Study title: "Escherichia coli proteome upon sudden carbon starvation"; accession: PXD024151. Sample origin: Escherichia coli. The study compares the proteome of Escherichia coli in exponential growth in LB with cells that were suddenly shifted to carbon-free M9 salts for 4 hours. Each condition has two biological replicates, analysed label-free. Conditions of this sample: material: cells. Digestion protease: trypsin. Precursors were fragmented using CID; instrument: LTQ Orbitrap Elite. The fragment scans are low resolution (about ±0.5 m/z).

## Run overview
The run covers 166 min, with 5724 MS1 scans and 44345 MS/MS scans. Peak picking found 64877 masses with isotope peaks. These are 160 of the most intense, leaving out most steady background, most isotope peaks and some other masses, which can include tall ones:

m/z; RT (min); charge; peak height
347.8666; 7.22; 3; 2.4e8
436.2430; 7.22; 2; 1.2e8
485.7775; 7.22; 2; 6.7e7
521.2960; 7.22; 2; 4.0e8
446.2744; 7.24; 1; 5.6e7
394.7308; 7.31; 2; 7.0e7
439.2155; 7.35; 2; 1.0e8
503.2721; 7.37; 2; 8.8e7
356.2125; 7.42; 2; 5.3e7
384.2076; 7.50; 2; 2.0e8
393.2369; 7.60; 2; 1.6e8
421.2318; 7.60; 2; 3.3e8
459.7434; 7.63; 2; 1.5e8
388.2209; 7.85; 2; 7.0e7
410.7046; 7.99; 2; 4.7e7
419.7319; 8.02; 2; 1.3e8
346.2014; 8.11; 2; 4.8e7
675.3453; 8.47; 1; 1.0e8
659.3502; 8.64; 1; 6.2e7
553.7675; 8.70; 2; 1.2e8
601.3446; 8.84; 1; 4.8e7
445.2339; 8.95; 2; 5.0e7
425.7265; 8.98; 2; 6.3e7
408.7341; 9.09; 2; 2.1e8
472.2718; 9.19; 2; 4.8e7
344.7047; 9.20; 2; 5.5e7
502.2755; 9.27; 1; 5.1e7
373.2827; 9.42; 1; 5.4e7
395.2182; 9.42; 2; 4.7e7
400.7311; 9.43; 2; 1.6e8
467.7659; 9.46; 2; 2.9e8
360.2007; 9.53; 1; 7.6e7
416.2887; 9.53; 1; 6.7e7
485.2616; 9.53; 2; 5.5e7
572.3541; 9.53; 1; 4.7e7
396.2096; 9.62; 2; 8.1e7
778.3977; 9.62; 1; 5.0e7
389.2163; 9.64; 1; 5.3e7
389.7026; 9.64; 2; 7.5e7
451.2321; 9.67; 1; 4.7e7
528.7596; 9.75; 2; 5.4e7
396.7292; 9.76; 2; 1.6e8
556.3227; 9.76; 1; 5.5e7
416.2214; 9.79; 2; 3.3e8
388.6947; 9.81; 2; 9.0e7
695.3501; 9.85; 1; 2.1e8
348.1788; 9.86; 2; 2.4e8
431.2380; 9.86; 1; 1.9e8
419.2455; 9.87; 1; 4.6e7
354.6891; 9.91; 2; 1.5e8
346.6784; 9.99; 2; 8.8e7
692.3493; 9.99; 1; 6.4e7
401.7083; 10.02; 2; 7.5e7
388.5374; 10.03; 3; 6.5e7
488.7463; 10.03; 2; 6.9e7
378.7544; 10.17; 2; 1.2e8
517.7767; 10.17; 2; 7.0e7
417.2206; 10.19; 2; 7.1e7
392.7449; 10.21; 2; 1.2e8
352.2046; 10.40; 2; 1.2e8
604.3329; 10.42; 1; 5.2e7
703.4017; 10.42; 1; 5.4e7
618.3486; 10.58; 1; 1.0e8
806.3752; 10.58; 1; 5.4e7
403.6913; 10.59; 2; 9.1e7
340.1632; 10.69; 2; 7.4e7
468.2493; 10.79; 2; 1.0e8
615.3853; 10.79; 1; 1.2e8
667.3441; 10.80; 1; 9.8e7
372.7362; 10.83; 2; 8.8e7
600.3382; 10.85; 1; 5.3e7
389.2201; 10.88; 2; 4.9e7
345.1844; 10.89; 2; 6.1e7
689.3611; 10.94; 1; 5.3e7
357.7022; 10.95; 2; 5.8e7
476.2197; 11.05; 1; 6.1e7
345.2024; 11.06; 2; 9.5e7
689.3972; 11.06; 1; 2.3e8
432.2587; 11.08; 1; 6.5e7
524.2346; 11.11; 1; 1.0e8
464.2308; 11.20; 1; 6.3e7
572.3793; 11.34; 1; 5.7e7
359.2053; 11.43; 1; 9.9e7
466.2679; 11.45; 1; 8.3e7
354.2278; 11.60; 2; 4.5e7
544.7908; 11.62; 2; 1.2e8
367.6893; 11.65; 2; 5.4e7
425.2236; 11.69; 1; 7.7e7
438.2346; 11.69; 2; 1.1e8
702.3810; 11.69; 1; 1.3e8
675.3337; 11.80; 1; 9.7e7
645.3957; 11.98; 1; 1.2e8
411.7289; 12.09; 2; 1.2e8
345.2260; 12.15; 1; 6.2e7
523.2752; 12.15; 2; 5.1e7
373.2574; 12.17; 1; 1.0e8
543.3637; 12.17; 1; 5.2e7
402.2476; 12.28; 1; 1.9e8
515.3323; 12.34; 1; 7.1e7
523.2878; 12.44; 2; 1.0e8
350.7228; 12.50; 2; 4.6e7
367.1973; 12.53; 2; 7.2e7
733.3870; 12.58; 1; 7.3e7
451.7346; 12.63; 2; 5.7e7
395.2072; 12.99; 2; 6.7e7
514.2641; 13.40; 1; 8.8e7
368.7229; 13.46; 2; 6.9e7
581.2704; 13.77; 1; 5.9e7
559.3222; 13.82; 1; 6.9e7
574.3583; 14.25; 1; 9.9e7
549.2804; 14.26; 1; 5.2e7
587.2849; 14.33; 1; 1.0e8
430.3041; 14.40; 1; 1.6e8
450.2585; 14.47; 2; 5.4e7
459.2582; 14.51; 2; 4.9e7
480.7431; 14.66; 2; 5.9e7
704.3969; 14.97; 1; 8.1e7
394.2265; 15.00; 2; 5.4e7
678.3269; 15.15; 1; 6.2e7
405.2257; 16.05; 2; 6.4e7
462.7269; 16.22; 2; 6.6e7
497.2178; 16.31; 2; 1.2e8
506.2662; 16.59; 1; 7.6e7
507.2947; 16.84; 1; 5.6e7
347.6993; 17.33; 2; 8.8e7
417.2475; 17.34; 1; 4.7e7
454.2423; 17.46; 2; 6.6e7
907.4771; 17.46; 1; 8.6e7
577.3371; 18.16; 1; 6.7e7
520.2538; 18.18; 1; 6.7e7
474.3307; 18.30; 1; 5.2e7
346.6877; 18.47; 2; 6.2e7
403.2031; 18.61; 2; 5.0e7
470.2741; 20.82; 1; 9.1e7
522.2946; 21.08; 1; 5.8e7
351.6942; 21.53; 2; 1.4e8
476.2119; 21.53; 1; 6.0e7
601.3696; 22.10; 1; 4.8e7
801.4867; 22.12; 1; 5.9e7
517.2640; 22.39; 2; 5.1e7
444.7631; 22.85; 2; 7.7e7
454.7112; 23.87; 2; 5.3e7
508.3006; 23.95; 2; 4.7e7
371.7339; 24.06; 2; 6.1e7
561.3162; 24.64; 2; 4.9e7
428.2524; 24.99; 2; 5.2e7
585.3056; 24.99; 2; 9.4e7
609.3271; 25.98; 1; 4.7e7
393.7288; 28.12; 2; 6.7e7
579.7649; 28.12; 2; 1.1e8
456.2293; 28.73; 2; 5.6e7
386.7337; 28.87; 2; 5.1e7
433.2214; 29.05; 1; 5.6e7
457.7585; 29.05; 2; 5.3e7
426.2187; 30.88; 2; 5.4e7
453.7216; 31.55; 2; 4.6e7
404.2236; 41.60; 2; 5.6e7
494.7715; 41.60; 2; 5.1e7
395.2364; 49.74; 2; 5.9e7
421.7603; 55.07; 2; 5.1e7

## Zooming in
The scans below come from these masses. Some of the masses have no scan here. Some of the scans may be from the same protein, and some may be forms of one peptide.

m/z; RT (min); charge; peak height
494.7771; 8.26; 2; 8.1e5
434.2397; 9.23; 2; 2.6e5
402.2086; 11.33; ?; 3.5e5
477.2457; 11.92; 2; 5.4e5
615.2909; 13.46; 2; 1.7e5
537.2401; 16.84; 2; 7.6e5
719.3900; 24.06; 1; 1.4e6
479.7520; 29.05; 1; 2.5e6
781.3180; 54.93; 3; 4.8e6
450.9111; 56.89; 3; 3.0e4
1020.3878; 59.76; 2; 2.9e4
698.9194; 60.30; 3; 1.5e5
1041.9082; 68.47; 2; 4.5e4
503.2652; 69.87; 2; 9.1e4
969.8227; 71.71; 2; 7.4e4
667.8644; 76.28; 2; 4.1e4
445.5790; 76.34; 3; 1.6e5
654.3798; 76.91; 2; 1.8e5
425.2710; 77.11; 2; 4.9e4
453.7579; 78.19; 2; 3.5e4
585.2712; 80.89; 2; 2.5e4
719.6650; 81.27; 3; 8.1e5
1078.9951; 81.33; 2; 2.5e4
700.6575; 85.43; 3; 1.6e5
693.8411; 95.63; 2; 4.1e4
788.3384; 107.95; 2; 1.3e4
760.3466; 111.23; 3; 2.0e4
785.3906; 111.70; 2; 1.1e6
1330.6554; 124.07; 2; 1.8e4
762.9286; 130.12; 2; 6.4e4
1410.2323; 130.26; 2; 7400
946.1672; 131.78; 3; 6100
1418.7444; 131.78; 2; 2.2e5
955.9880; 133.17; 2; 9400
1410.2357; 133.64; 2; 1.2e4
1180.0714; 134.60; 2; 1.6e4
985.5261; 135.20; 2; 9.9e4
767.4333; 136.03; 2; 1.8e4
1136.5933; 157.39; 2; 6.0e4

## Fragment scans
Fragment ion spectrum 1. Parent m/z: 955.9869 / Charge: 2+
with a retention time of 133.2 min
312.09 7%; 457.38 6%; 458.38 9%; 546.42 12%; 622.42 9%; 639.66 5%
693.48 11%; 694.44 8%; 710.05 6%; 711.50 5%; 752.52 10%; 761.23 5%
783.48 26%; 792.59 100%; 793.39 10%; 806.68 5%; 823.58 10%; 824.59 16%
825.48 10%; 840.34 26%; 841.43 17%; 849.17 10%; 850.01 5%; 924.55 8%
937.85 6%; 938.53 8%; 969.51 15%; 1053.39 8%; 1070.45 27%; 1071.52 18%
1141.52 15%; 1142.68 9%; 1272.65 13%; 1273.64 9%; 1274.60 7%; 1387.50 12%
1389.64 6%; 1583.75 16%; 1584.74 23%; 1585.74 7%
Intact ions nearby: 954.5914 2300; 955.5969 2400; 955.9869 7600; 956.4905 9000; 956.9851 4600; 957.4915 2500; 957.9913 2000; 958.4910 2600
Candidate: LTIPVDMATEFM[+15.9949]TQVAK, 0.99
Peak annotations: [(792.59, "y14++"), (1070.45, "y9"), (783.48, "y14-H2O++"), (840.34, "y7"), (1583.75, "y14"), (1141.52, "y10"), (969.51, "y8"), (1272.65, "y11"), (1387.50, "y12"), (546.42, "y5"), (693.48, "y6"), (823.58, "b8-H2O or y7-NH3"), (849.17, "y15++"), (752.52, "b7-H2O"), (1142.68, "y10 isotope"), (1273.64, "y11 isotope"), (924.55, "b9-H2O")]

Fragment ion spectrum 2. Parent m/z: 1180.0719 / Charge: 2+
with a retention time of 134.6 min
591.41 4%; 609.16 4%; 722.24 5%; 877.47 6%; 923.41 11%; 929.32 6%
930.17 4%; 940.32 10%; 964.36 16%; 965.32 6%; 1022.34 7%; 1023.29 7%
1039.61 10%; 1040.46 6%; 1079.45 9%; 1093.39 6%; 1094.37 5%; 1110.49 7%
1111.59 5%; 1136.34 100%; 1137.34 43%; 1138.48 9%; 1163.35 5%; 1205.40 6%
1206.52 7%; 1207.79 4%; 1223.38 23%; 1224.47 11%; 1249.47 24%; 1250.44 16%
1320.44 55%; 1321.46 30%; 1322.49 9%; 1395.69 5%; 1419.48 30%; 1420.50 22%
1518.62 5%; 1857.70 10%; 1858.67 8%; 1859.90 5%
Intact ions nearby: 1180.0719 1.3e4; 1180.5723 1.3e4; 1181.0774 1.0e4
Candidate: WDLSPQNVVAIGDSGNDAEMLK, 0.90
Peak annotations: [(1136.34, "y11"), (1320.44, "y13"), (1137.34, "y11 isotope"), (1321.46, "y13 isotope"), (1419.48, "y14"), (1249.47, "y12"), (1223.38, "b11"), (1420.50, "y14 isotope"), (1250.44, "y12 isotope"), (964.36, "y9"), (923.41, "b8-NH3"), (1224.47, "b11 isotope"), (1857.70, "y18"), (940.32, "b8"), (1039.61, "b9"), (1079.45, "y10"), (1858.67, "y18 isotope"), (1022.34, "b9-NH3"), (1206.52, "b11-NH3"), (1110.49, "b10"), (877.47, "y8"), (1040.46, "b9 isotope"), (1093.39, "b10-NH3"), (1205.40, "b11-H2O"), (929.32, "y18++"), (965.32, "y9 isotope"), (1518.62, "y15"), (1111.59, "b10 isotope"), (1395.69, "b13"), (1094.37, "b10-NH3 isotope"), (591.41, "y5")]

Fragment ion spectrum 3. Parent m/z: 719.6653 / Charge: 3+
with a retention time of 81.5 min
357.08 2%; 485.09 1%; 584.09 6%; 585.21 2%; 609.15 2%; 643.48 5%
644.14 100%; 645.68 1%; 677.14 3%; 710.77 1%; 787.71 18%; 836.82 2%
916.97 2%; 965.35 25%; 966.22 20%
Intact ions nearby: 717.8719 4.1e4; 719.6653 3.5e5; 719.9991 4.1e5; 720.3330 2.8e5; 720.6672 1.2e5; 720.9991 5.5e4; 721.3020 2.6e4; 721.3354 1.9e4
Candidate: AGVPC[+57.0215]VPGSDGPLGDDMDKNR, 0.90
Peak annotations: [(644.14, "y18+++"), (965.35, "y18++"), (787.71, "y15++"), (584.09, "b6"), (677.14, "y19+++"), (916.97, "y17++"), (836.82, "y16++"), (585.21, "b6 isotope")]

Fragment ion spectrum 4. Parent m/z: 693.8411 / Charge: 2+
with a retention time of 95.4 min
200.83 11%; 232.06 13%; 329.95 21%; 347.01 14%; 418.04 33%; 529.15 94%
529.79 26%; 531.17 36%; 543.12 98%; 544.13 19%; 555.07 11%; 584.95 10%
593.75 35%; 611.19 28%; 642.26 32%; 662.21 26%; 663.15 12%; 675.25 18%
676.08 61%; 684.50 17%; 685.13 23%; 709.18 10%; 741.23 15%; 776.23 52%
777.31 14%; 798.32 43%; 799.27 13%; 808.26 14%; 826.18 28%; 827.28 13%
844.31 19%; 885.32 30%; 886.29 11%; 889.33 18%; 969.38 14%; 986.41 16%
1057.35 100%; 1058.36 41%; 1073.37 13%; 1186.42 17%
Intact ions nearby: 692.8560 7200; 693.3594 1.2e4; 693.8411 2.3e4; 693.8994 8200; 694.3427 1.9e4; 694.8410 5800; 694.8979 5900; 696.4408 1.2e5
Candidate: AEEPALNMLADGR, 0.99
Peak annotations: [(1057.35, "y10"), (529.15, "y10++"), (776.23, "y7"), (1058.36, "y10 isotope"), (531.17, "y5"), (593.75, "y11++"), (418.04, "y4"), (611.19, "b6"), (662.21, "y6"), (329.95, "b3"), (889.33, "y8"), (1186.42, "y11"), (347.01, "y3"), (969.38, "b9"), (777.31, "y7 isotope"), (232.06, "y2"), (663.15, "y6 isotope"), (200.83, "b2")]

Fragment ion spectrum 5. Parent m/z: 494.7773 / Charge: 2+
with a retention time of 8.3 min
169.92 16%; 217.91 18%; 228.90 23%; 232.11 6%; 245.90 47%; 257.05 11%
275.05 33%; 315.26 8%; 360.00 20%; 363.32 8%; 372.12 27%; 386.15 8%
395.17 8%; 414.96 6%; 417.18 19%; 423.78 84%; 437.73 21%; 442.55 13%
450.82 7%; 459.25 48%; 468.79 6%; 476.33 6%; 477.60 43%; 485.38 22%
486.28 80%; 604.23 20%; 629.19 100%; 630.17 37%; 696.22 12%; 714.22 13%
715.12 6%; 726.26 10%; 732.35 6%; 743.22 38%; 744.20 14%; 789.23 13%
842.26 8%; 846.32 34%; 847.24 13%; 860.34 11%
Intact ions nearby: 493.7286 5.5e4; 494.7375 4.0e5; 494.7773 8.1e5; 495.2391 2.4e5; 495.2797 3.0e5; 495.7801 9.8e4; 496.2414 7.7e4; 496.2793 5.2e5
Candidate: AAGGQLSEKK, 0.99
Peak annotations: [(423.78, "y8++"), (459.25, "y9++"), (846.32, "y8"), (275.05, "y2"), (604.23, "y5"), (847.24, "y8 isotope"), (714.22, "b8"), (789.23, "y7"), (696.22, "b8-H2O"), (257.05, "b4"), (395.17, "y7++"), (842.26, "b9"), (715.12, "b8 isotope"), (732.35, "y6")]

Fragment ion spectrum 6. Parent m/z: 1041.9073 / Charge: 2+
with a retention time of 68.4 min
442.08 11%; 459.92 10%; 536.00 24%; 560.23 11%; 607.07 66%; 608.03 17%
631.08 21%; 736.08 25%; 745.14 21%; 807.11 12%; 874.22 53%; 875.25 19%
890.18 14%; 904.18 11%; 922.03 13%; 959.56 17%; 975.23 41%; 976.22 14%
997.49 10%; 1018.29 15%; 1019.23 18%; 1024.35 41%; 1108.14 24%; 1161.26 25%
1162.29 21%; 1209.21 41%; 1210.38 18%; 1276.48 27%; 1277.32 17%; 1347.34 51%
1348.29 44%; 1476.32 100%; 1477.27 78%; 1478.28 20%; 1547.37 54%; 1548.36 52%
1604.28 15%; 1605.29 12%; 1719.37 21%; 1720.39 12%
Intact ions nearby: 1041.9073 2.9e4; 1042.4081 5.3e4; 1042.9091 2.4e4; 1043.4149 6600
Candidate: [+26.0157]-RDDFANETADDAEAGDSEE, 0.80; other, 0.20
Peak annotations: [(1476.32, "b13"), (1477.27, "b13 isotope"), (607.07, "y6"), (1547.37, "b14"), (874.22, "b7"), (1548.36, "b14 isotope"), (1347.34, "b12"), (1348.29, "b12 isotope"), (975.23, "b8"), (1209.21, "y12"), (1161.26, "b10"), (736.08, "y7"), (1108.14, "y11"), (536.00, "y5"), (745.14, "b6"), (631.08, "b5"), (1162.29, "b10 isotope"), (1719.37, "b16"), (875.25, "b7 isotope"), (1019.23, "y10-H2O"), (1210.38, "y12 isotope"), (608.03, "y6 isotope"), (1018.29, "a9"), (976.22, "b8 isotope"), (922.03, "y9"), (807.11, "y8"), (1720.39, "b16 isotope"), (560.23, "b4"), (904.18, "y9-H2O or b17++")]

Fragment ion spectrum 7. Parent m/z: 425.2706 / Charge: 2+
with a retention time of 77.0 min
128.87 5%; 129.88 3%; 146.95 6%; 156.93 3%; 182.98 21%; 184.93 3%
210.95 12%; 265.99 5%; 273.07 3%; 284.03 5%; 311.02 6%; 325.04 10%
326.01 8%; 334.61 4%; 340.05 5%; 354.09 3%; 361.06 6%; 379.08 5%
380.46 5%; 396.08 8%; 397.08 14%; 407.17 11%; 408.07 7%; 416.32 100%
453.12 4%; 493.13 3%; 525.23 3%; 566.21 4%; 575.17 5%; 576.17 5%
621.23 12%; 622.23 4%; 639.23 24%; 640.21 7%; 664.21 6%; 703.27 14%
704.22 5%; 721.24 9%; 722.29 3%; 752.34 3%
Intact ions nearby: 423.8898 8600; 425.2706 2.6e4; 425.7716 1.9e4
Candidate: PINKLHK, 0.99
Peak annotations: [(416.32, "parent-H2O++"), (639.23, "y5"), (182.98, "a2"), (397.08, "y3"), (703.27, "b6"), (621.23, "y5-H2O"), (210.95, "b2"), (325.04, "b3"), (640.21, "y5 isotope"), (146.95, "y1"), (128.87, "y1-H2O"), (379.08, "y3-H2O"), (704.22, "b6 isotope"), (284.03, "y2"), (265.99, "y2-H2O"), (453.12, "b4"), (566.21, "b5"), (752.34, "y6"), (525.23, "y4")]

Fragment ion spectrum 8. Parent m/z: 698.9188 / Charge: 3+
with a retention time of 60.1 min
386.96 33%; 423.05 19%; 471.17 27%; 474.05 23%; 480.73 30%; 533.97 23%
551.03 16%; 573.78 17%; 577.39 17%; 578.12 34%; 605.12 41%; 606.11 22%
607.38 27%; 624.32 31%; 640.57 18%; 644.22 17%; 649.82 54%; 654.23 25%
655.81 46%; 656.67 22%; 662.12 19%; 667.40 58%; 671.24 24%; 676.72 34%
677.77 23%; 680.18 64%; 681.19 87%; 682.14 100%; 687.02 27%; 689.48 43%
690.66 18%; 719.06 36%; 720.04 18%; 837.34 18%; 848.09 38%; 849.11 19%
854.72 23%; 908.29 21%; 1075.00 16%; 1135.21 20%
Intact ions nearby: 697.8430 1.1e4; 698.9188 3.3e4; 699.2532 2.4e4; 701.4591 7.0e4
Candidate: RDDFANETADDAEAGDSEE + a calcium ion in place of two protons (+37.947 Da) (site open), 0.40; other, 0.60
Peak annotations: [(605.12, "b5"), (848.09, "b7"), (719.06, "b6"), (386.96, "b3"), (533.97, "b4"), (606.11, "b5 isotope"), (1135.21, "b10"), (849.11, "b7 isotope"), (720.04, "b6 isotope"), (1075.00, "y10")]

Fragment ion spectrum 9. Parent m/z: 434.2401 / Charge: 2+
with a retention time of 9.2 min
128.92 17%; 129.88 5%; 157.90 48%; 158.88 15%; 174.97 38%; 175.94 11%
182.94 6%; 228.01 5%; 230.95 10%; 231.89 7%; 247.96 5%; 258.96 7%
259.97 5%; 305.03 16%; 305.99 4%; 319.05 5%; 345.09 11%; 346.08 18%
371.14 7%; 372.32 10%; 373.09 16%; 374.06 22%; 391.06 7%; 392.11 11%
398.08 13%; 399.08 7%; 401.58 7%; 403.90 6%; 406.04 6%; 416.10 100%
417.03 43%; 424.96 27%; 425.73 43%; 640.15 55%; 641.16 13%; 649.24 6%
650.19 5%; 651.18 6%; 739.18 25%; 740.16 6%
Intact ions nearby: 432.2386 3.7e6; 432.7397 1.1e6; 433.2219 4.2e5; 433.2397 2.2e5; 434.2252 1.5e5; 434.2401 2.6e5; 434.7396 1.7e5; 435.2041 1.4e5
Candidate: KVSGSAYR, 0.90
Peak annotations: [(640.15, "y6"), (174.97, "y1"), (424.96, "parent-H2O++"), (739.18, "y7"), (641.16, "y6 isotope"), (392.11, "y3-NH3"), (372.32, "b4"), (391.06, "y3-H2O"), (740.16, "y7 isotope"), (228.01, "b2")]

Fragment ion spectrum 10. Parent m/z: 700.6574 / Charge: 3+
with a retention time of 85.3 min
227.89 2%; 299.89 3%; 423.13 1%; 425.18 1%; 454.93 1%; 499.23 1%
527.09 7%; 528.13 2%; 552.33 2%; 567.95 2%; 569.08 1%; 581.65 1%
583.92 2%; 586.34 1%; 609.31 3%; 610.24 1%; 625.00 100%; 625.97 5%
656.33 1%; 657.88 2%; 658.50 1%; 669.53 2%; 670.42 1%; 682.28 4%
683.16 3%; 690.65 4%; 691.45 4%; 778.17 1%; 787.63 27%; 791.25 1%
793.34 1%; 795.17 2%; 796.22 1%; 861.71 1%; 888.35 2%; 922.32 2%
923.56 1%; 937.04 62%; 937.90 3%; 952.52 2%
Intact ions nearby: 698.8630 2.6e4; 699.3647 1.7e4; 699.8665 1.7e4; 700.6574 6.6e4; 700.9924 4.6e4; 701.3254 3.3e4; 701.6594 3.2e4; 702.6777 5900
Relative to scan 3, this peptide measures about 57.02 Da lighter. Recurring here: that scan's y15++. Shifted by that mass, divided by the ion's charge: scan 3's b6 to 527.09, y17++ to 888.35, y18++ to 937.04, y18+++ to 625.00.
Candidate: AGVPCVPGSDGPLGDDMDKNR, 0.90
Peak annotations: [(625.00, "y18+++"), (937.04, "y18++"), (787.63, "y15++"), (527.09, "b6"), (609.31, "y11++"), (888.35, "y17++"), (528.13, "b6 isotope")]

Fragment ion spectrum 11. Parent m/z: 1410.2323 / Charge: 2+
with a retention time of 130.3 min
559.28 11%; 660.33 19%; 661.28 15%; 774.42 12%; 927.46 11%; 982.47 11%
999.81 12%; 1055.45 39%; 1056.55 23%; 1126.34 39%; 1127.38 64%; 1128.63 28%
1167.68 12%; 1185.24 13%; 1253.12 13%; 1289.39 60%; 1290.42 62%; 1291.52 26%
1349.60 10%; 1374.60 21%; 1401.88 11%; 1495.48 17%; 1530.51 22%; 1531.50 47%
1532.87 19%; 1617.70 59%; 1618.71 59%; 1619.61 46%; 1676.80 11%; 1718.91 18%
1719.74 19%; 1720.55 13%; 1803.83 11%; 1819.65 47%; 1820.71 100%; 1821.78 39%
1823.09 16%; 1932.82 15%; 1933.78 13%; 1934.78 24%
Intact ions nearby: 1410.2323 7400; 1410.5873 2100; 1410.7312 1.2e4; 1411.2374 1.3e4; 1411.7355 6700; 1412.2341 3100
Candidate: LTTLQDNTITTSLQYAN[-17.0265]GQITLNGQK, 0.30; LTTLQDNTITTSLQYANGQ[-17.0265]ITLNGQK, 0.05; other, 0.65
Peak annotations for the leading candidate: [(1289.39, "y12 or b12"), (1617.70, "y15"), (1618.71, "y15 isotope"), (1819.65, "y17"), (1126.34, "y11"), (1055.45, "y10"), (1056.55, "y10 isotope"), (1530.51, "y14"), (660.33, "y6"), (1932.82, "y18"), (1185.24, "b11-NH3"), (1933.78, "y18 isotope"), (559.28, "y5")]

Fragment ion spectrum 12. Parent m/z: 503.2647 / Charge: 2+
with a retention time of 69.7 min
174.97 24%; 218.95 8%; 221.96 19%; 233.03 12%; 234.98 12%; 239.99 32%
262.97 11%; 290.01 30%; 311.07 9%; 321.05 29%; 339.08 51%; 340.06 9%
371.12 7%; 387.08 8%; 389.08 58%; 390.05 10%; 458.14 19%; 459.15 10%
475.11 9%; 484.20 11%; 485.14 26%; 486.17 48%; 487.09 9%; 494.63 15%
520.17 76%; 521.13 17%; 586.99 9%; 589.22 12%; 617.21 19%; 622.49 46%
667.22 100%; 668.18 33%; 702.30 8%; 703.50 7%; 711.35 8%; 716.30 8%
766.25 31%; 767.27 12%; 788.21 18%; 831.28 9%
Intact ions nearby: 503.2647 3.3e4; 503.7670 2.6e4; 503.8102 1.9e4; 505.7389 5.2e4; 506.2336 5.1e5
Candidate: [-17.0265]-QKVFMVDR, 0.99
Peak annotations: [(667.22, "y5"), (520.17, "y4"), (389.08, "y3"), (339.08, "b3"), (486.17, "b4"), (668.18, "y5 isotope"), (239.99, "b2"), (766.25, "y6"), (290.01, "y2"), (321.05, "b3-H2O"), (174.97, "y1"), (617.21, "b5"), (221.96, "b2-H2O"), (458.14, "a4"), (521.13, "y4 isotope"), (589.22, "a5"), (767.27, "y6 isotope"), (390.05, "y3 isotope"), (487.09, "b4 isotope"), (831.28, "b7"), (311.07, "a3"), (716.30, "b6"), (371.12, "y3-H2O")]

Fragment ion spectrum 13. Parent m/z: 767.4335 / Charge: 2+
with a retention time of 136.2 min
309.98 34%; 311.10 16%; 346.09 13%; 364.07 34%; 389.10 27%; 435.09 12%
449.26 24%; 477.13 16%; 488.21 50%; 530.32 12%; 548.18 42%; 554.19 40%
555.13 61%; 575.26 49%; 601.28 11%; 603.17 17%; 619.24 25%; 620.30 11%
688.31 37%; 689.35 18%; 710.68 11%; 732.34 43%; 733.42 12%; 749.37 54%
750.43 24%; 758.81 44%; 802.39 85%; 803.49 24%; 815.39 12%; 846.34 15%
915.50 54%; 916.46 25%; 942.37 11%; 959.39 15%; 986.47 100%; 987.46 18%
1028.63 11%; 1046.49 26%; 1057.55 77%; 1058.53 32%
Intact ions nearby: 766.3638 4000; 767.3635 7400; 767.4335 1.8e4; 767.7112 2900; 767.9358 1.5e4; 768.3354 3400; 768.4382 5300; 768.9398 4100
Candidate: FTDIAALNLSVLEK, 0.99
Peak annotations: [(986.47, "y9"), (802.39, "y7"), (1057.55, "y10"), (915.50, "y8"), (488.21, "y4"), (575.26, "y5"), (758.81, "parent-H2O++"), (732.34, "b7"), (548.18, "b5"), (688.31, "y6"), (364.07, "b3"), (1058.53, "y10 isotope"), (389.10, "y3"), (1046.49, "b10"), (619.24, "b6"), (916.46, "y8 isotope"), (803.49, "y7 isotope"), (449.26, "a4 or y8-H2O++"), (689.35, "y6 isotope"), (987.46, "y9 isotope"), (477.13, "b4"), (959.39, "b9"), (846.34, "b8"), (346.09, "b3-H2O"), (733.42, "b7 isotope"), (530.32, "b5-H2O"), (620.30, "b6 isotope"), (601.28, "b6-H2O"), (942.37, "b9-NH3")]

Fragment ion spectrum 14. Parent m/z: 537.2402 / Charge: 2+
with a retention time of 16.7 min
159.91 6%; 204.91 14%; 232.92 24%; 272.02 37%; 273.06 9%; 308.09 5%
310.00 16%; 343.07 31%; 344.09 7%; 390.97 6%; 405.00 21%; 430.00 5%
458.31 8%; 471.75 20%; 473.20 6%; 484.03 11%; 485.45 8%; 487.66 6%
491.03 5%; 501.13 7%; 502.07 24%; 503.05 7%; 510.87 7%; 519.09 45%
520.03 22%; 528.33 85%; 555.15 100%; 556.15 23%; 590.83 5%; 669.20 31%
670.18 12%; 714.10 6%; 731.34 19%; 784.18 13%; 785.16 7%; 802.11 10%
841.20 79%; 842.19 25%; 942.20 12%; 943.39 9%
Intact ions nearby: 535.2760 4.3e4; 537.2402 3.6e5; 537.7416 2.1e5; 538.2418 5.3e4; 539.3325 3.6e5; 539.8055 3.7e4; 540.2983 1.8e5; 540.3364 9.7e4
Candidate: MTGDNPDAPR, 0.99
Peak annotations: [(555.15, "y5"), (528.33, "parent-H2O++"), (841.20, "y8"), (519.09, "b5"), (272.02, "y2"), (343.07, "y3"), (669.20, "y6"), (842.19, "y8 isotope"), (502.07, "b5-NH3"), (232.92, "b2"), (556.15, "y5 isotope"), (405.00, "b4"), (471.75, "y9++"), (204.91, "a2"), (784.18, "y7"), (670.18, "y6 isotope"), (942.20, "y9"), (802.11, "b8"), (943.39, "y9 isotope"), (501.13, "b5-H2O"), (503.05, "b5-NH3 isotope"), (714.10, "b7-NH3"), (491.03, "a5")]

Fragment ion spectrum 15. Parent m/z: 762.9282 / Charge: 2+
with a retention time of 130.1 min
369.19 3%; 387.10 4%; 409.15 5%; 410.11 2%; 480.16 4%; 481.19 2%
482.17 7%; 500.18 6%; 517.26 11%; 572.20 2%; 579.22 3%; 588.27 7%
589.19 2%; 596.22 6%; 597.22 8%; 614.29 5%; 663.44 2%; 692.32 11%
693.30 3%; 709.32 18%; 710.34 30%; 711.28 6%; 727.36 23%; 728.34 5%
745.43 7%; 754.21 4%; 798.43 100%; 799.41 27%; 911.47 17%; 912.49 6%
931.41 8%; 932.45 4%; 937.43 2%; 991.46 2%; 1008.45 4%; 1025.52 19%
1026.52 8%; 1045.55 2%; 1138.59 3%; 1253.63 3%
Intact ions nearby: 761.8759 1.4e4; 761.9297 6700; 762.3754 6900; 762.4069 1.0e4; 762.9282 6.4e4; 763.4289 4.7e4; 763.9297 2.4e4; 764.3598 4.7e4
Candidate: GTIDLNLPLADNLR, 0.99
Peak annotations: [(798.43, "y7"), (710.34, "b7-NH3"), (799.41, "y7 isotope"), (727.36, "b7"), (1025.52, "y9"), (709.32, "b7-H2O"), (911.47, "y8"), (517.26, "y4"), (597.22, "b6-NH3"), (1026.52, "y9 isotope"), (482.17, "b5-H2O"), (588.27, "y5"), (912.49, "y8 isotope"), (711.28, "b7-NH3 isotope"), (596.22, "b6-H2O"), (614.29, "b6"), (728.34, "b7 isotope"), (387.10, "b4"), (369.19, "b4-H2O"), (1138.59, "y10"), (1253.63, "y11"), (991.46, "b10-NH3"), (937.43, "b9"), (589.19, "y5 isotope")]

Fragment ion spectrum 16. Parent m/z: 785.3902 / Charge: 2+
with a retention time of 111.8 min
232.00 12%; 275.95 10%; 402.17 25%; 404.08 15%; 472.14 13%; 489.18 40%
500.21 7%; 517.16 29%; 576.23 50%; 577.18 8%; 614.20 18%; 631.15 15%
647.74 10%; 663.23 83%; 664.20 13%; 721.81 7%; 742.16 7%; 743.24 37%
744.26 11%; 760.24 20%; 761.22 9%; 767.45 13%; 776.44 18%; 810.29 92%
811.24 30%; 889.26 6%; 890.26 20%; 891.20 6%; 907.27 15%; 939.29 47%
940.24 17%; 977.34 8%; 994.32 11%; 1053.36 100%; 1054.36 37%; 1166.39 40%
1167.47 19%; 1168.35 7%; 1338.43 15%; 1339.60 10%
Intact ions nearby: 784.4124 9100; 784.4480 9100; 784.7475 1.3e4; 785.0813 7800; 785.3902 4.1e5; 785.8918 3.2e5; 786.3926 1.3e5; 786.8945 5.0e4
Candidate: ETSM[+15.9949]KM[+15.9949]AEILTGAR, 0.30; other, 0.70
Peak annotations: [(1053.36, "b9"), (663.23, "b12++"), (576.23, "b5-NH3"), (1166.39, "b10"), (489.18, "y9++"), (1054.36, "b9 isotope"), (811.24, "b7"), (517.16, "y5"), (1167.47, "b10 isotope"), (776.44, "parent-H2O++"), (404.08, "y4"), (1339.60, "y12"), (977.34, "y9"), (577.18, "b5-NH3 isotope"), (500.21, "y5-NH3"), (742.16, "y7-NH3")]

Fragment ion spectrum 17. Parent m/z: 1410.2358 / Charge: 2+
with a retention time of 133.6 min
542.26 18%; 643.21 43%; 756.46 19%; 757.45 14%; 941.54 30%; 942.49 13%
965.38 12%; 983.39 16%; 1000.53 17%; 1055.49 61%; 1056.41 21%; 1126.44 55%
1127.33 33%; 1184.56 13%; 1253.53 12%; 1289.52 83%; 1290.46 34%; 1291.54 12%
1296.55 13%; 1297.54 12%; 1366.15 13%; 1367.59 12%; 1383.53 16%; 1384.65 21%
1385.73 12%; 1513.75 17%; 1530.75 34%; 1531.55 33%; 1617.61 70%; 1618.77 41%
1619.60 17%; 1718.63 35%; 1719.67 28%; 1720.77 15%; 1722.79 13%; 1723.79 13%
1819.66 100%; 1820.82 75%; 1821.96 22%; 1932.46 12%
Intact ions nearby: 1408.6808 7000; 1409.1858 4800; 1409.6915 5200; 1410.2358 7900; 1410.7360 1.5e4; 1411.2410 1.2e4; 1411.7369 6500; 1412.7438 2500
Candidate: LTTLQDNTITTSLQYANGQITLN[-17.0265]GQK, 0.30; LTTLQDNTITTSLQYANGQITLNGQ[-17.0265]K, 0.10; other, 0.60
Peak annotations for the leading candidate: [(1819.66, "y17"), (1289.52, "y12 or b12"), (1820.82, "y17 isotope"), (1617.61, "y15"), (1055.49, "y10"), (1126.44, "y11"), (643.21, "y6"), (1618.77, "y15 isotope"), (1718.63, "y16"), (1530.75, "y14"), (1127.33, "y11 isotope"), (941.54, "y9"), (1719.67, "y16 isotope"), (1056.41, "y10 isotope"), (1384.65, "b13-H2O"), (756.46, "y7"), (542.26, "y5"), (1000.53, "b9"), (1513.75, "b14-NH3 or y14-NH3"), (983.39, "b9-NH3"), (1184.56, "b11-H2O"), (942.49, "y9 isotope"), (1385.73, "b13-H2O isotope")]

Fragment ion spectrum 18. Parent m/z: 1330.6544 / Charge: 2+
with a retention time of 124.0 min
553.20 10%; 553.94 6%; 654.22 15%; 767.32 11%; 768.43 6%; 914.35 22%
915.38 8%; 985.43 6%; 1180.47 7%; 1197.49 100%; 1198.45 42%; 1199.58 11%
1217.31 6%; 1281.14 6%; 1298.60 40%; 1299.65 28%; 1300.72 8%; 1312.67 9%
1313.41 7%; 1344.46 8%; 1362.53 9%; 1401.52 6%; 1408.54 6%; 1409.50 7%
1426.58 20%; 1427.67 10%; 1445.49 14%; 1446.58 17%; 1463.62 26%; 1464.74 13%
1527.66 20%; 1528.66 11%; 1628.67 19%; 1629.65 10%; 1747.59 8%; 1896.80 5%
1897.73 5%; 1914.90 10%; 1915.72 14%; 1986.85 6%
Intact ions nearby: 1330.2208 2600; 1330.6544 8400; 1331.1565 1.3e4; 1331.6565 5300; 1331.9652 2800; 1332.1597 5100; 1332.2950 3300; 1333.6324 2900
Candidate: MTIISEAGTQTTQTPDAFLTSYQR, 0.90
Peak annotations: [(1197.49, "y10"), (1198.45, "y10 isotope"), (1298.60, "y11"), (1299.65, "y11 isotope"), (1463.62, "b14"), (914.35, "y7"), (1426.58, "y12"), (1527.66, "y13"), (1628.67, "y14"), (1446.58, "b14-NH3"), (654.22, "y5"), (1915.72, "y17 isotope"), (1445.49, "b14-H2O"), (1464.74, "b14 isotope"), (1528.66, "y13 isotope"), (767.32, "y6"), (553.20, "y4"), (1427.67, "y12 isotope"), (1914.90, "y17"), (1629.65, "y14 isotope"), (1362.53, "b13"), (915.38, "y7 isotope"), (1344.46, "b13-H2O"), (1180.47, "y10-NH3"), (1409.50, "y12-NH3"), (985.43, "y8"), (768.43, "y6 isotope"), (1408.54, "y12-H2O"), (1896.80, "y17-H2O")]

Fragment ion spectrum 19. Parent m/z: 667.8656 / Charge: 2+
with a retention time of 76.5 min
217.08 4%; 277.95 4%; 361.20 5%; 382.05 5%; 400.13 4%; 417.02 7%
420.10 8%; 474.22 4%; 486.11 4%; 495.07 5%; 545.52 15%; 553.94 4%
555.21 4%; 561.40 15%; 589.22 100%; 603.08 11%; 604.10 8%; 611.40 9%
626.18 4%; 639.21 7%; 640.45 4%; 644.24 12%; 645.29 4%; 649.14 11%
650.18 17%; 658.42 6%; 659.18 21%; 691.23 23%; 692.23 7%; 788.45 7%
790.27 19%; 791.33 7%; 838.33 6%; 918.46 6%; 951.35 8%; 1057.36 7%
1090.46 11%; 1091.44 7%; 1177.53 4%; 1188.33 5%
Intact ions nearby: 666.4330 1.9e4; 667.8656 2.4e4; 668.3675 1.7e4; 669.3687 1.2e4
Candidate: LMGDKVSAIAAMK, 0.99
Peak annotations: [(691.23, "y7"), (790.27, "y8"), (545.52, "y11++"), (644.24, "b6"), (1090.46, "y11"), (611.40, "y12++"), (420.10, "y4"), (1091.44, "y11 isotope"), (791.33, "y8 isotope"), (417.02, "b4"), (1057.36, "b11"), (692.23, "y7 isotope"), (918.46, "y9"), (626.18, "b6-H2O"), (645.29, "b6 isotope"), (277.95, "y2"), (217.08, "a2")]

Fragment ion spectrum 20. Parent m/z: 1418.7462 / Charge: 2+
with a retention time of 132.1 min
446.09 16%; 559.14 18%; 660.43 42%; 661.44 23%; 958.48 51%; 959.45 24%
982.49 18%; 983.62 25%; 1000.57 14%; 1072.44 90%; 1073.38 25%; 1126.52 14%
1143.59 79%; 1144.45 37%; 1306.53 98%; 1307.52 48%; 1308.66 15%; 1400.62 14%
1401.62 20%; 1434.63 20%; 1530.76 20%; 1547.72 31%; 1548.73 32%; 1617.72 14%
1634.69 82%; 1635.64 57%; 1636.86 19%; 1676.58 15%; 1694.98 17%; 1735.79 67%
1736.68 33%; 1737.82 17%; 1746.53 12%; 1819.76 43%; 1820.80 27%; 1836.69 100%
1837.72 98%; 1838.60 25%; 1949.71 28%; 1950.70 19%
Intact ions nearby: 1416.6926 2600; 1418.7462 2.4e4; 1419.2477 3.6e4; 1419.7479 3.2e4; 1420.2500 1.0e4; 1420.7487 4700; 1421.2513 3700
Candidate: LTTLQDNTITTSLQYANGQITLNGQK, 0.99
Peak annotations: [(1836.69, "y17"), (1837.72, "y17 isotope"), (1306.53, "y12"), (1072.44, "y10"), (1634.69, "y15"), (1143.59, "y11"), (1735.79, "y16"), (1635.64, "y15 isotope"), (958.48, "y9"), (1307.52, "y12 isotope"), (660.43, "y6"), (1144.45, "y11 isotope"), (1736.68, "y16 isotope"), (1548.73, "y14 isotope"), (1547.72, "y14"), (1949.71, "y18"), (1073.38, "y10 isotope"), (983.62, "b9-NH3"), (959.45, "y9 isotope"), (661.44, "y6 isotope"), (1530.76, "b14"), (1434.63, "y13"), (1950.70, "y18 isotope"), (559.14, "y5"), (982.49, "b9-H2O"), (446.09, "y4"), (1676.58, "b15-NH3"), (1000.57, "b9"), (1126.52, "y11-NH3"), (1617.72, "y15-NH3")]

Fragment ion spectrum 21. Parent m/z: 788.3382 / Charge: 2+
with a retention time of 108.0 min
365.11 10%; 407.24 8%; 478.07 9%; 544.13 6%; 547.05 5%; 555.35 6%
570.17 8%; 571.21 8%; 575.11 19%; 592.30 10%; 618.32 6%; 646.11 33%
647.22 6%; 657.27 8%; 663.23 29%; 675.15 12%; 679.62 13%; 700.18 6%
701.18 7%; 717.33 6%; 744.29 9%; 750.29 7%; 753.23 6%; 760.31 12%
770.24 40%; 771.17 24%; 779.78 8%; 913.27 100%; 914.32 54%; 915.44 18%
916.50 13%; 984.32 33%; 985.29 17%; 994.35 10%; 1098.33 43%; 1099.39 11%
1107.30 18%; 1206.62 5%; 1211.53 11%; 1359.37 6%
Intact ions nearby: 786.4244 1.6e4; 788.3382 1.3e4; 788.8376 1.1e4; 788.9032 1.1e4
Candidate: GC[+57.0215]FLNAPDMYMEK, 0.99
Peak annotations: [(913.27, "y7"), (914.32, "y7 isotope"), (1098.33, "y9"), (984.32, "y8"), (646.11, "b6-NH3"), (663.23, "b6"), (575.11, "b5-NH3"), (985.29, "y8 isotope"), (679.62, "y11++"), (760.31, "b7"), (1099.39, "y9 isotope"), (1211.53, "y10"), (365.11, "b3"), (592.30, "b5"), (478.07, "b4"), (570.17, "y4"), (407.24, "y3"), (701.18, "y5"), (647.22, "b6-NH3 isotope")]

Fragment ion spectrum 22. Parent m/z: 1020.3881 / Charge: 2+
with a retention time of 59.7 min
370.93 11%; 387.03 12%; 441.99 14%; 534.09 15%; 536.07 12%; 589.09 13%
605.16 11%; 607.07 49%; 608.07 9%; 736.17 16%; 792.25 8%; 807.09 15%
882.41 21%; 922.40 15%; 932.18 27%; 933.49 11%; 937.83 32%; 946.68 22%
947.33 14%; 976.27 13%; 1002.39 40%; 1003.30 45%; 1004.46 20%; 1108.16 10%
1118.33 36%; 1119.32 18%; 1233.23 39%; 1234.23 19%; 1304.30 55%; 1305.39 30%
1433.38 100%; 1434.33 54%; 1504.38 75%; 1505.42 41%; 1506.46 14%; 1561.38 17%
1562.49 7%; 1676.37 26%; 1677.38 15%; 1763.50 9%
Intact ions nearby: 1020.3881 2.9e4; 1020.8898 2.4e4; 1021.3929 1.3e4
Candidate: RDDFAN[-17.0265]ETADDAEAGDSEE, 0.70; other, 0.30
Peak annotations: [(1433.38, "b13"), (1504.38, "b14"), (1304.30, "b12"), (1434.33, "b13 isotope"), (607.07, "y6"), (1003.30, "b9"), (1505.42, "b14 isotope"), (1233.23, "b11"), (1118.33, "b10"), (937.83, "b18-H2O++"), (1305.39, "b12 isotope"), (932.18, "b8"), (1676.37, "b16"), (946.68, "b18++"), (882.41, "b17++"), (1004.46, "b9 isotope"), (1234.23, "b11 isotope"), (1119.32, "b10 isotope"), (1561.38, "b15"), (736.17, "y7"), (534.09, "b4"), (807.09, "y8"), (1677.38, "b16 isotope"), (589.09, "y6-H2O"), (387.03, "b3"), (536.07, "y5"), (605.16, "b5"), (1108.16, "y11"), (608.07, "y6 isotope"), (1763.50, "b17"), (1562.49, "b15 isotope")]

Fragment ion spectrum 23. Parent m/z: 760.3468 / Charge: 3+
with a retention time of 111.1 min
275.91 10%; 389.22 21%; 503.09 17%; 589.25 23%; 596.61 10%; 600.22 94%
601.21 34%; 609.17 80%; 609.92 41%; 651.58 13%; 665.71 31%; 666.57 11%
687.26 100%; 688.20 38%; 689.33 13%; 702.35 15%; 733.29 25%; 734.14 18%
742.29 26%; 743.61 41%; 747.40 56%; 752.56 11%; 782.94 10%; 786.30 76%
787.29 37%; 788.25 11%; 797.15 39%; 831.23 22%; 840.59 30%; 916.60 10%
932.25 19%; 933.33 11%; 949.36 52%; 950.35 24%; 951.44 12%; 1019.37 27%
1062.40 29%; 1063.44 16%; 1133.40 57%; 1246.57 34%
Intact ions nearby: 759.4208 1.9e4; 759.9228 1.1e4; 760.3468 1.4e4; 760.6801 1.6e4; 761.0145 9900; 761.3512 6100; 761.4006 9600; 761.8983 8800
Candidate: SADSSYLAGPDDIYVSPSQIR + a calcium ion in place of two protons (+37.947 Da) (site open), 0.40; other, 0.60
Peak annotations: [(687.26, "y6"), (600.22, "y5"), (609.17, "b12++"), (786.30, "y7"), (747.40, "b14++"), (949.36, "y8 or b10"), (797.15, "b15++"), (688.20, "y6 isotope"), (787.29, "y7 isotope"), (601.21, "y5 isotope"), (665.71, "y11++ or b13++"), (840.59, "b16++"), (1062.40, "y9"), (589.25, "y10++"), (831.23, "b16-H2O++"), (932.25, "b18++"), (503.09, "y4"), (1063.44, "y9 isotope"), (916.60, "y16++")]

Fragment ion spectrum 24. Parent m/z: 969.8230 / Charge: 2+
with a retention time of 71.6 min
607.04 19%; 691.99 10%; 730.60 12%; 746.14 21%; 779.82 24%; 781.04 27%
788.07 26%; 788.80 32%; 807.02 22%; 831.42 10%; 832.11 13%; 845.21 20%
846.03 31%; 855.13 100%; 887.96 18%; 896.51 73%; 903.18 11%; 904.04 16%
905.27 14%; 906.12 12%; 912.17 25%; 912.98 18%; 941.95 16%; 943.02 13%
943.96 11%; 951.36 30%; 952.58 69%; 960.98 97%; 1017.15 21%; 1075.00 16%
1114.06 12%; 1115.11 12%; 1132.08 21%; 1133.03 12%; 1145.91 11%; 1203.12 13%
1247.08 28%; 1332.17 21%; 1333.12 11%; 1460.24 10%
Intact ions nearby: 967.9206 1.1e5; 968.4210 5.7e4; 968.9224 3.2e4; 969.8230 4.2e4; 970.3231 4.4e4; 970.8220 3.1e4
Candidate: DDFANETADDAEAGDSEE with a calcium ion in place of two protons (+37.947 Da); the site is not settled, 0.40; other, 0.60
Peak annotations: [(960.98, "parent-H2O++"), (846.03, "b8-H2O"), (1247.08, "y12"), (807.02, "y8"), (1132.08, "b10"), (1332.17, "b12"), (1017.15, "b9"), (607.04, "y6"), (904.04, "y9-H2O"), (1075.00, "y10"), (1203.12, "b11"), (1133.03, "b10 isotope"), (1115.11, "b10-NH3"), (1114.06, "b10-H2O"), (1333.12, "b12 isotope"), (1145.91, "y11"), (1460.24, "b14"), (691.99, "b6")]

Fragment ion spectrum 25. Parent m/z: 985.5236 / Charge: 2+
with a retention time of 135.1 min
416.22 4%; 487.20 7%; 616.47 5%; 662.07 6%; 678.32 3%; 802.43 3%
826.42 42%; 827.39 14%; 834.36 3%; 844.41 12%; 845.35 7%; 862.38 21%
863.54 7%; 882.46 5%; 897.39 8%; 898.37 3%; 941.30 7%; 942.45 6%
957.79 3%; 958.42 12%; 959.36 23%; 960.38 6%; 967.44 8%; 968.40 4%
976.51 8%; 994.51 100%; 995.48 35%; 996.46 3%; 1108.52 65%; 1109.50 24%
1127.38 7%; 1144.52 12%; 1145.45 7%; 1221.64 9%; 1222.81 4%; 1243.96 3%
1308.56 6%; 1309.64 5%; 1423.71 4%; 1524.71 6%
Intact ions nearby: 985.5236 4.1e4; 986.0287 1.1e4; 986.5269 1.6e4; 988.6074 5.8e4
Candidate: AQVFTDSLNPAPLEALAGR, 0.99
Peak annotations: [(994.51, "y10"), (1108.52, "y11"), (826.42, "y8"), (995.48, "y10 isotope"), (1109.50, "y11 isotope"), (959.36, "b9-NH3"), (862.38, "b8"), (827.39, "y8 isotope"), (958.42, "b9-H2O"), (844.41, "b8-H2O"), (1144.52, "b11"), (1221.64, "y12"), (897.39, "y9"), (487.20, "y5"), (1127.38, "b11-NH3"), (1145.45, "b11 isotope"), (863.54, "b8 isotope"), (960.38, "b9-NH3 isotope"), (1524.71, "y15"), (1308.56, "y13"), (1309.64, "y13 isotope"), (616.47, "y6"), (1423.71, "y14"), (1222.81, "y12 isotope"), (416.22, "y4"), (898.37, "y9 isotope"), (834.36, "a8")]

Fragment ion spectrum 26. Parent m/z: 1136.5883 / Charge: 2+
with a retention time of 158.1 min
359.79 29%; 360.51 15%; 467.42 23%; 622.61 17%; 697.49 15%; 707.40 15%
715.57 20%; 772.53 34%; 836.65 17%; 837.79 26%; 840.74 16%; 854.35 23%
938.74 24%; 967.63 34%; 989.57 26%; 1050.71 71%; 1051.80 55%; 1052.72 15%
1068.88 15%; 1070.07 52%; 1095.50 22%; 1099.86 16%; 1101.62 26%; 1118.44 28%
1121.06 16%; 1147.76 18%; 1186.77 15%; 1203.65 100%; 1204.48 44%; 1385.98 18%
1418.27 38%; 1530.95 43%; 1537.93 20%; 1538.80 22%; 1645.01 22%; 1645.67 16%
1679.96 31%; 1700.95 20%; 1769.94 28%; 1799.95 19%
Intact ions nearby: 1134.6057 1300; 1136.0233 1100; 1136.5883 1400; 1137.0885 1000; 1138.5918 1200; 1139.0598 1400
Candidate: NTPVSELITLGEN[+0.9840]MGLENLAR, 0.75; other, 0.25
Peak annotations: [(1050.71, "b10-H2O"), (1051.80, "b10-H2O isotope"), (772.53, "y7"), (854.35, "b8"), (1645.01, "y15"), (715.57, "y6"), (1799.95, "b17"), (1147.76, "y10"), (836.65, "b8-H2O"), (697.49, "y6-H2O")]

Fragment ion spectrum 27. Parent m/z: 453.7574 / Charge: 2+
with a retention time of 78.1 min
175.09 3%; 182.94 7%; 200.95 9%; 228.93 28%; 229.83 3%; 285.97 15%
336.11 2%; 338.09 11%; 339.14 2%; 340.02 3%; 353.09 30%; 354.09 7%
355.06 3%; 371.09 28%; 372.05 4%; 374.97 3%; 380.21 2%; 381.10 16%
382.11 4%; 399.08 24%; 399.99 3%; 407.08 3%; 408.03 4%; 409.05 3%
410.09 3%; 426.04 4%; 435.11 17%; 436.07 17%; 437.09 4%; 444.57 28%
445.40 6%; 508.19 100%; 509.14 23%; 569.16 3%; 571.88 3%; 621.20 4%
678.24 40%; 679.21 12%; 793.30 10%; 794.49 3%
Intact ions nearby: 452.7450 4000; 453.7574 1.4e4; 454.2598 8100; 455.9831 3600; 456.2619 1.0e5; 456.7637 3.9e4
Candidate: IDGIGLYR, 0.99
Peak annotations: [(508.19, "y4"), (678.24, "y6"), (444.57, "parent-H2O++"), (228.93, "b2"), (371.09, "a4"), (399.08, "b4"), (509.14, "y4 isotope"), (381.10, "b4-H2O"), (285.97, "b3"), (679.21, "y6 isotope"), (338.09, "y2"), (793.30, "y7"), (200.95, "a2"), (621.20, "y5"), (382.11, "b4-H2O isotope"), (794.49, "y7 isotope"), (175.09, "y1"), (569.16, "b6"), (399.99, "b4 isotope")]

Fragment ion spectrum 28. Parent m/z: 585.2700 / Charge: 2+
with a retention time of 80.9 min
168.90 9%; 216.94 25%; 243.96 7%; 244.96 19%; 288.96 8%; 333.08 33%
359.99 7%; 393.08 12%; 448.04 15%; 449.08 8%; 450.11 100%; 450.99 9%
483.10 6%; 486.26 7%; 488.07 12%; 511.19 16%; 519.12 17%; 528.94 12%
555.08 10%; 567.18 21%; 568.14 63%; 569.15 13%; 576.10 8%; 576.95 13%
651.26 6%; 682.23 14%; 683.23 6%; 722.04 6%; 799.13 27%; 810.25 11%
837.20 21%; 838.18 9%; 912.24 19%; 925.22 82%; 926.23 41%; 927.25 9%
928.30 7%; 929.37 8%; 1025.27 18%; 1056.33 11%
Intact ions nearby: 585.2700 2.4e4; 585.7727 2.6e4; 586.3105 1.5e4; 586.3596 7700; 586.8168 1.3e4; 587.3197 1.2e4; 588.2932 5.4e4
Candidate: IMDQYADWK, 0.99
Peak annotations: [(925.22, "y7"), (926.23, "y7 isotope"), (333.08, "y2"), (216.94, "a2"), (837.20, "b7"), (244.96, "b2"), (519.12, "y4"), (448.04, "y3"), (682.23, "y5"), (528.94, "y8++"), (488.07, "b4"), (1056.33, "y8"), (810.25, "y6"), (838.18, "b7 isotope"), (576.10, "parent-H2O++"), (359.99, "b3"), (722.04, "b6"), (683.23, "y5 isotope"), (651.26, "b5")]

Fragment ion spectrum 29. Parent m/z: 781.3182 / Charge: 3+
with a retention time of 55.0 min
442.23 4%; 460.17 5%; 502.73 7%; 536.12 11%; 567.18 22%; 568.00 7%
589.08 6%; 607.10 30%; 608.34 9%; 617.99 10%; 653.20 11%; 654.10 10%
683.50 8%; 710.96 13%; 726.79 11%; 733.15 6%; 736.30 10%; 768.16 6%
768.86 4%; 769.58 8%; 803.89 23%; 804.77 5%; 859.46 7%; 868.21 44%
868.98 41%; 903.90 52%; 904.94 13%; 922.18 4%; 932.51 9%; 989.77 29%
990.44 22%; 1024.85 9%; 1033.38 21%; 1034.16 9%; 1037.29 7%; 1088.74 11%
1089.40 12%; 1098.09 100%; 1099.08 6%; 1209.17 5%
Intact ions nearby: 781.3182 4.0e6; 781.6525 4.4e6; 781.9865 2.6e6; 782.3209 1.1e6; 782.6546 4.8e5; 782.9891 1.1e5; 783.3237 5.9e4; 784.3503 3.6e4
Candidate: ERRDDFANETADDAEAGDSEE, 0.99
Peak annotations: [(1098.09, "b20++"), (903.90, "b16++"), (868.21, "b15++"), (607.10, "y6"), (989.77, "b18++"), (803.89, "b14++"), (567.18, "b9++"), (1033.38, "b19++"), (710.96, "b12++"), (1089.40, "b20-NH3++ or b20-H2O++"), (536.12, "y5"), (653.20, "b11++"), (617.99, "b10++"), (736.30, "y7"), (932.51, "b17++"), (1024.85, "b19-NH3++ or b19-H2O++"), (1037.29, "y10"), (859.46, "b15-H2O++"), (502.73, "b8++"), (768.16, "b13++"), (589.08, "y6-H2O"), (442.23, "b3"), (922.18, "y9")]

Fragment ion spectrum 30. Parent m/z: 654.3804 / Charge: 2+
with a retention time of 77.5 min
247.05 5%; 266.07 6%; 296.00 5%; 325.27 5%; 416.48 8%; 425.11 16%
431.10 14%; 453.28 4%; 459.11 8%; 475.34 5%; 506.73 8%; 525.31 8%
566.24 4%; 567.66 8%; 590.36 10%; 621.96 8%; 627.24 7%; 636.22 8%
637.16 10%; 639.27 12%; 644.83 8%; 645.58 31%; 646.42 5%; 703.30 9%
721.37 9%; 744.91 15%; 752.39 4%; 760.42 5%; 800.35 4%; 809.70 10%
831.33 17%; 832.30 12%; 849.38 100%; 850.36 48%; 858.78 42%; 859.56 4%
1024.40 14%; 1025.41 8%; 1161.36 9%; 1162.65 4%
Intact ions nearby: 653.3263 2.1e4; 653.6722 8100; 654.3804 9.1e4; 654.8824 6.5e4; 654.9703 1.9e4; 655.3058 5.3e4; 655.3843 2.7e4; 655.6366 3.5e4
Against scan 7, the neutral mass is about 458.22 Da heavier. The peaks in common include scan 7's y4, y5 and y6. Moved by the same mass: scan 7's b5 to 1024.40 (b9 here).
Candidate: [-17.0265]-QLAYPINKLHK, 0.99
Peak annotations: [(849.38, "y7"), (850.36, "y7 isotope"), (645.58, "parent-H2O++"), (425.11, "y7++"), (431.10, "a4"), (1024.40, "b9"), (639.27, "y5"), (506.73, "y8++"), (459.11, "b4"), (1025.41, "b9 isotope"), (525.31, "y4"), (266.07, "y2-H2O"), (296.00, "b3"), (752.39, "y6")]

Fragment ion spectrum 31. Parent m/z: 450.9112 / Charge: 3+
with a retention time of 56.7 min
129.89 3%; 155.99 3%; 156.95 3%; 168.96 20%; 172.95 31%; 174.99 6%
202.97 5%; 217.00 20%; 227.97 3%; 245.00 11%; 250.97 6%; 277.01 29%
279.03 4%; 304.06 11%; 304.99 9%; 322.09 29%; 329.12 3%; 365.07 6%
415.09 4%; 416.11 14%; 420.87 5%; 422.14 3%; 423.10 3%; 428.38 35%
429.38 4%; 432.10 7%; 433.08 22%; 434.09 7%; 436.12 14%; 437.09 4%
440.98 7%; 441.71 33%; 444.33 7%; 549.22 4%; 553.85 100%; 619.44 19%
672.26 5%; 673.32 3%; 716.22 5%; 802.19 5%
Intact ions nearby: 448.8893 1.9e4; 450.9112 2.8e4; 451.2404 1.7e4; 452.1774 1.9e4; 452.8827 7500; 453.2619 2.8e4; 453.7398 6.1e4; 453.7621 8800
Compared with scan 19, this peptide measures about 16.00 Da heavier. Moved by the same mass, divided by the ion's charge: that scan's y4 to 436.12, y11++ to 553.85, y12++ to 619.44.
Candidate: LMGDKVSAIAAM[+15.9949]K, 0.90
Peak annotations: [(553.85, "y11++"), (277.01, "y2-NH3"), (217.00, "a2"), (619.44, "y12++"), (436.12, "y4"), (245.00, "b2"), (365.07, "y3"), (802.19, "b8"), (437.09, "y4 isotope"), (549.22, "y5")]

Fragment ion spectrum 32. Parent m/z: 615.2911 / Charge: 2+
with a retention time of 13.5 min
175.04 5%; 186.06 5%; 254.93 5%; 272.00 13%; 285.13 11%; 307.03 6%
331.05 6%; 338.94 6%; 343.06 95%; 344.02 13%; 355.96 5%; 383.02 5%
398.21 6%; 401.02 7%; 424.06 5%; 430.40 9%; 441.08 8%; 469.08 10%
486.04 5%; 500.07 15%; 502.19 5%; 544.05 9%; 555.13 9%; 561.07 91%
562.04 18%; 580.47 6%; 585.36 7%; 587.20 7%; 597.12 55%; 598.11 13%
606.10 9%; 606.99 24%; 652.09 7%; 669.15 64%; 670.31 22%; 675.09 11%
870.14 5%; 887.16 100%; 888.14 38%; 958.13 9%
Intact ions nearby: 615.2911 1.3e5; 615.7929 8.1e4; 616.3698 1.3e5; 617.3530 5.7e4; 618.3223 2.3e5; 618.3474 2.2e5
Relative to scan 14, this peptide measures about 156.10 Da heavier. Recurring here: scan 14's y2, y3, y5 and y6. Moved by the same mass: scan 14's b4 to 561.07 (b5 here), b5 to 675.09 (b6 here), b8 to 958.13 (b9 here).
Candidate: RMTGDNPDAPR, 0.99
Peak annotations: [(887.16, "b8"), (343.06, "y3"), (561.07, "b5"), (669.15, "y6"), (888.14, "b8 isotope"), (670.31, "y6 isotope"), (562.04, "b5 isotope"), (272.00, "y2"), (675.09, "b6"), (606.10, "parent-H2O++"), (544.05, "b5-NH3"), (958.13, "b9"), (555.13, "y5"), (441.08, "y4-NH3"), (652.09, "y6-NH3"), (254.93, "y2-NH3"), (870.14, "b8-NH3"), (175.04, "y1")]

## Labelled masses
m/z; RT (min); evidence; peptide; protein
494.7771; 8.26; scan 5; AAGGQLSEKK; maeA
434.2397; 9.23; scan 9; KVSGSAYR; lplA
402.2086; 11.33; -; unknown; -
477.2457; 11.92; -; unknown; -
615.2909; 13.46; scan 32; RMTGDNPDAPR; ydcF
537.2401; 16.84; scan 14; MTGDNPDAPR; ydcF
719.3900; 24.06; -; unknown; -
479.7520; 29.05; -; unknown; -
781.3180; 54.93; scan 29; ERRDDFANETADDAEAGDSEE; rpsF
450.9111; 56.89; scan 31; LMGDKVSAIAAM[+15.9949]K; accC
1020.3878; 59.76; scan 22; RDDFAN[-17.0265]ETADDAEAGDSEE (uncertain); rpsF, if the peptide is right
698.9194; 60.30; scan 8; RDDFANETADDAEAGDSEE, carrying a calcium ion in place of two protons (+37.947 Da) at an undetermined site (only a guess); rpsF, if the peptide is right
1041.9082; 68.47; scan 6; [+26.0157]-RDDFANETADDAEAGDSEE (uncertain); rpsF, if the peptide is right
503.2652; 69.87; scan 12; [-17.0265]-QKVFMVDR; maeA
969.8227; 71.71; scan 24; DDFANETADDAEAGDSEE plus a calcium ion in place of two protons (+37.947 Da), site not determined (only a guess); rpsF, if the peptide is right
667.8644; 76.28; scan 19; LMGDKVSAIAAMK; accC
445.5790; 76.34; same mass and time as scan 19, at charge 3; LMGDKVSAIAAMK; accC
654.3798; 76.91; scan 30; [-17.0265]-QLAYPINKLHK; rpsF
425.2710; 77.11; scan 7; PINKLHK; rpsF
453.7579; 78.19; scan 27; IDGIGLYR; ptsP
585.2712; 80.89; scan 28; IMDQYADWK; mepS
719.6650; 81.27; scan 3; AGVPC[+57.0215]VPGSDGPLGDDMDKNR; accC
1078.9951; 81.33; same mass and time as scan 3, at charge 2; AGVPC[+57.0215]VPGSDGPLGDDMDKNR; accC
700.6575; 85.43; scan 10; AGVPCVPGSDGPLGDDMDKNR; accC
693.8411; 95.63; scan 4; AEEPALNMLADGR; dppD
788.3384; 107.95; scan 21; GC[+57.0215]FLNAPDMYMEK; glpX
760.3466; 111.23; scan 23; SADSSYLAGPDDIYVSPSQIR, carrying a calcium ion in place of two protons (+37.947 Da) at an undetermined site (only a guess); rho, if the peptide is right
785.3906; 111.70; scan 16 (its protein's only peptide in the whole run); ETSM[+15.9949]KM[+15.9949]AEILTGAR (only a guess); hycE, if the peptide is right (rests on one peptide)
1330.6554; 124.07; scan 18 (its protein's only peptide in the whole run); MTIISEAGTQTTQTPDAFLTSYQR; yghG (rests on one peptide)
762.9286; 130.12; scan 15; GTIDLNLPLADNLR; glpX
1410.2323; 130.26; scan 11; LTTLQDNTITTSLQYAN[-17.0265]GQITLNGQK (only a guess); ydgA, if the peptide is right
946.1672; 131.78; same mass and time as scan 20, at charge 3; LTTLQDNTITTSLQYANGQITLNGQK; ydgA
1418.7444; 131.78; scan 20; LTTLQDNTITTSLQYANGQITLNGQK; ydgA
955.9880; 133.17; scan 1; LTIPVDMATEFM[+15.9949]TQVAK; ydgA
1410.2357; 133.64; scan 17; LTTLQDNTITTSLQYANGQITLN[-17.0265]GQK (only a guess); ydgA, if the peptide is right
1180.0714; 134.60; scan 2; WDLSPQNVVAIGDSGNDAEMLK; ybiV
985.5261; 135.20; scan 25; AQVFTDSLNPAPLEALAGR; lplA
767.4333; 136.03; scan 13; FTDIAALNLSVLEK; dxr
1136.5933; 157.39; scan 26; NTPVSELITLGEN[+0.9840]MGLENLAR (uncertain); rho, if the peptide is right

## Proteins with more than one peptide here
- Scans 1 and 20: 2 peptides of Protein YdgA (ydgA, P77804). These scans cover residues 406-422 and 451-476 of its 502 residues. Scans 11 and 17 may belong here too.
- Scans 3, 10, 19 and 31: 2 peptides of Biotin carboxylase (accC, Q8X9B6). These scans cover residues 112-124 and 126-146 of its 449 residues.
- Scans 5 and 12: 2 peptides of NAD-dependent malic enzyme (maeA, P26616). These scans cover residues 288-297 and 330-337 of its 565 residues.
- Scans 7, 29 and 30: 3 peptides of Small ribosomal subunit protein bS6 (rpsF, P02358). These scans cover residues 46-56 and 111-131 of its 135 residues. Scans 6, 8, 22 and 24 may belong here too.
- Scans 9 and 25: 2 peptides of Lipoate-protein ligase A (lplA, P32099). These scans cover residues 134-141 and 279-297 of its 338 residues.
- Scans 14 and 32: 2 peptides of Protein YdcF (ydcF, P34209). These scans cover residues 165-175 of its 266 residues.
- Scans 15 and 21: 2 peptides of Fructose-1,6-bisphosphatase 1 class 2 (glpX, P0A9C9). These scans cover residues 110-122 and 131-144 of its 336 residues.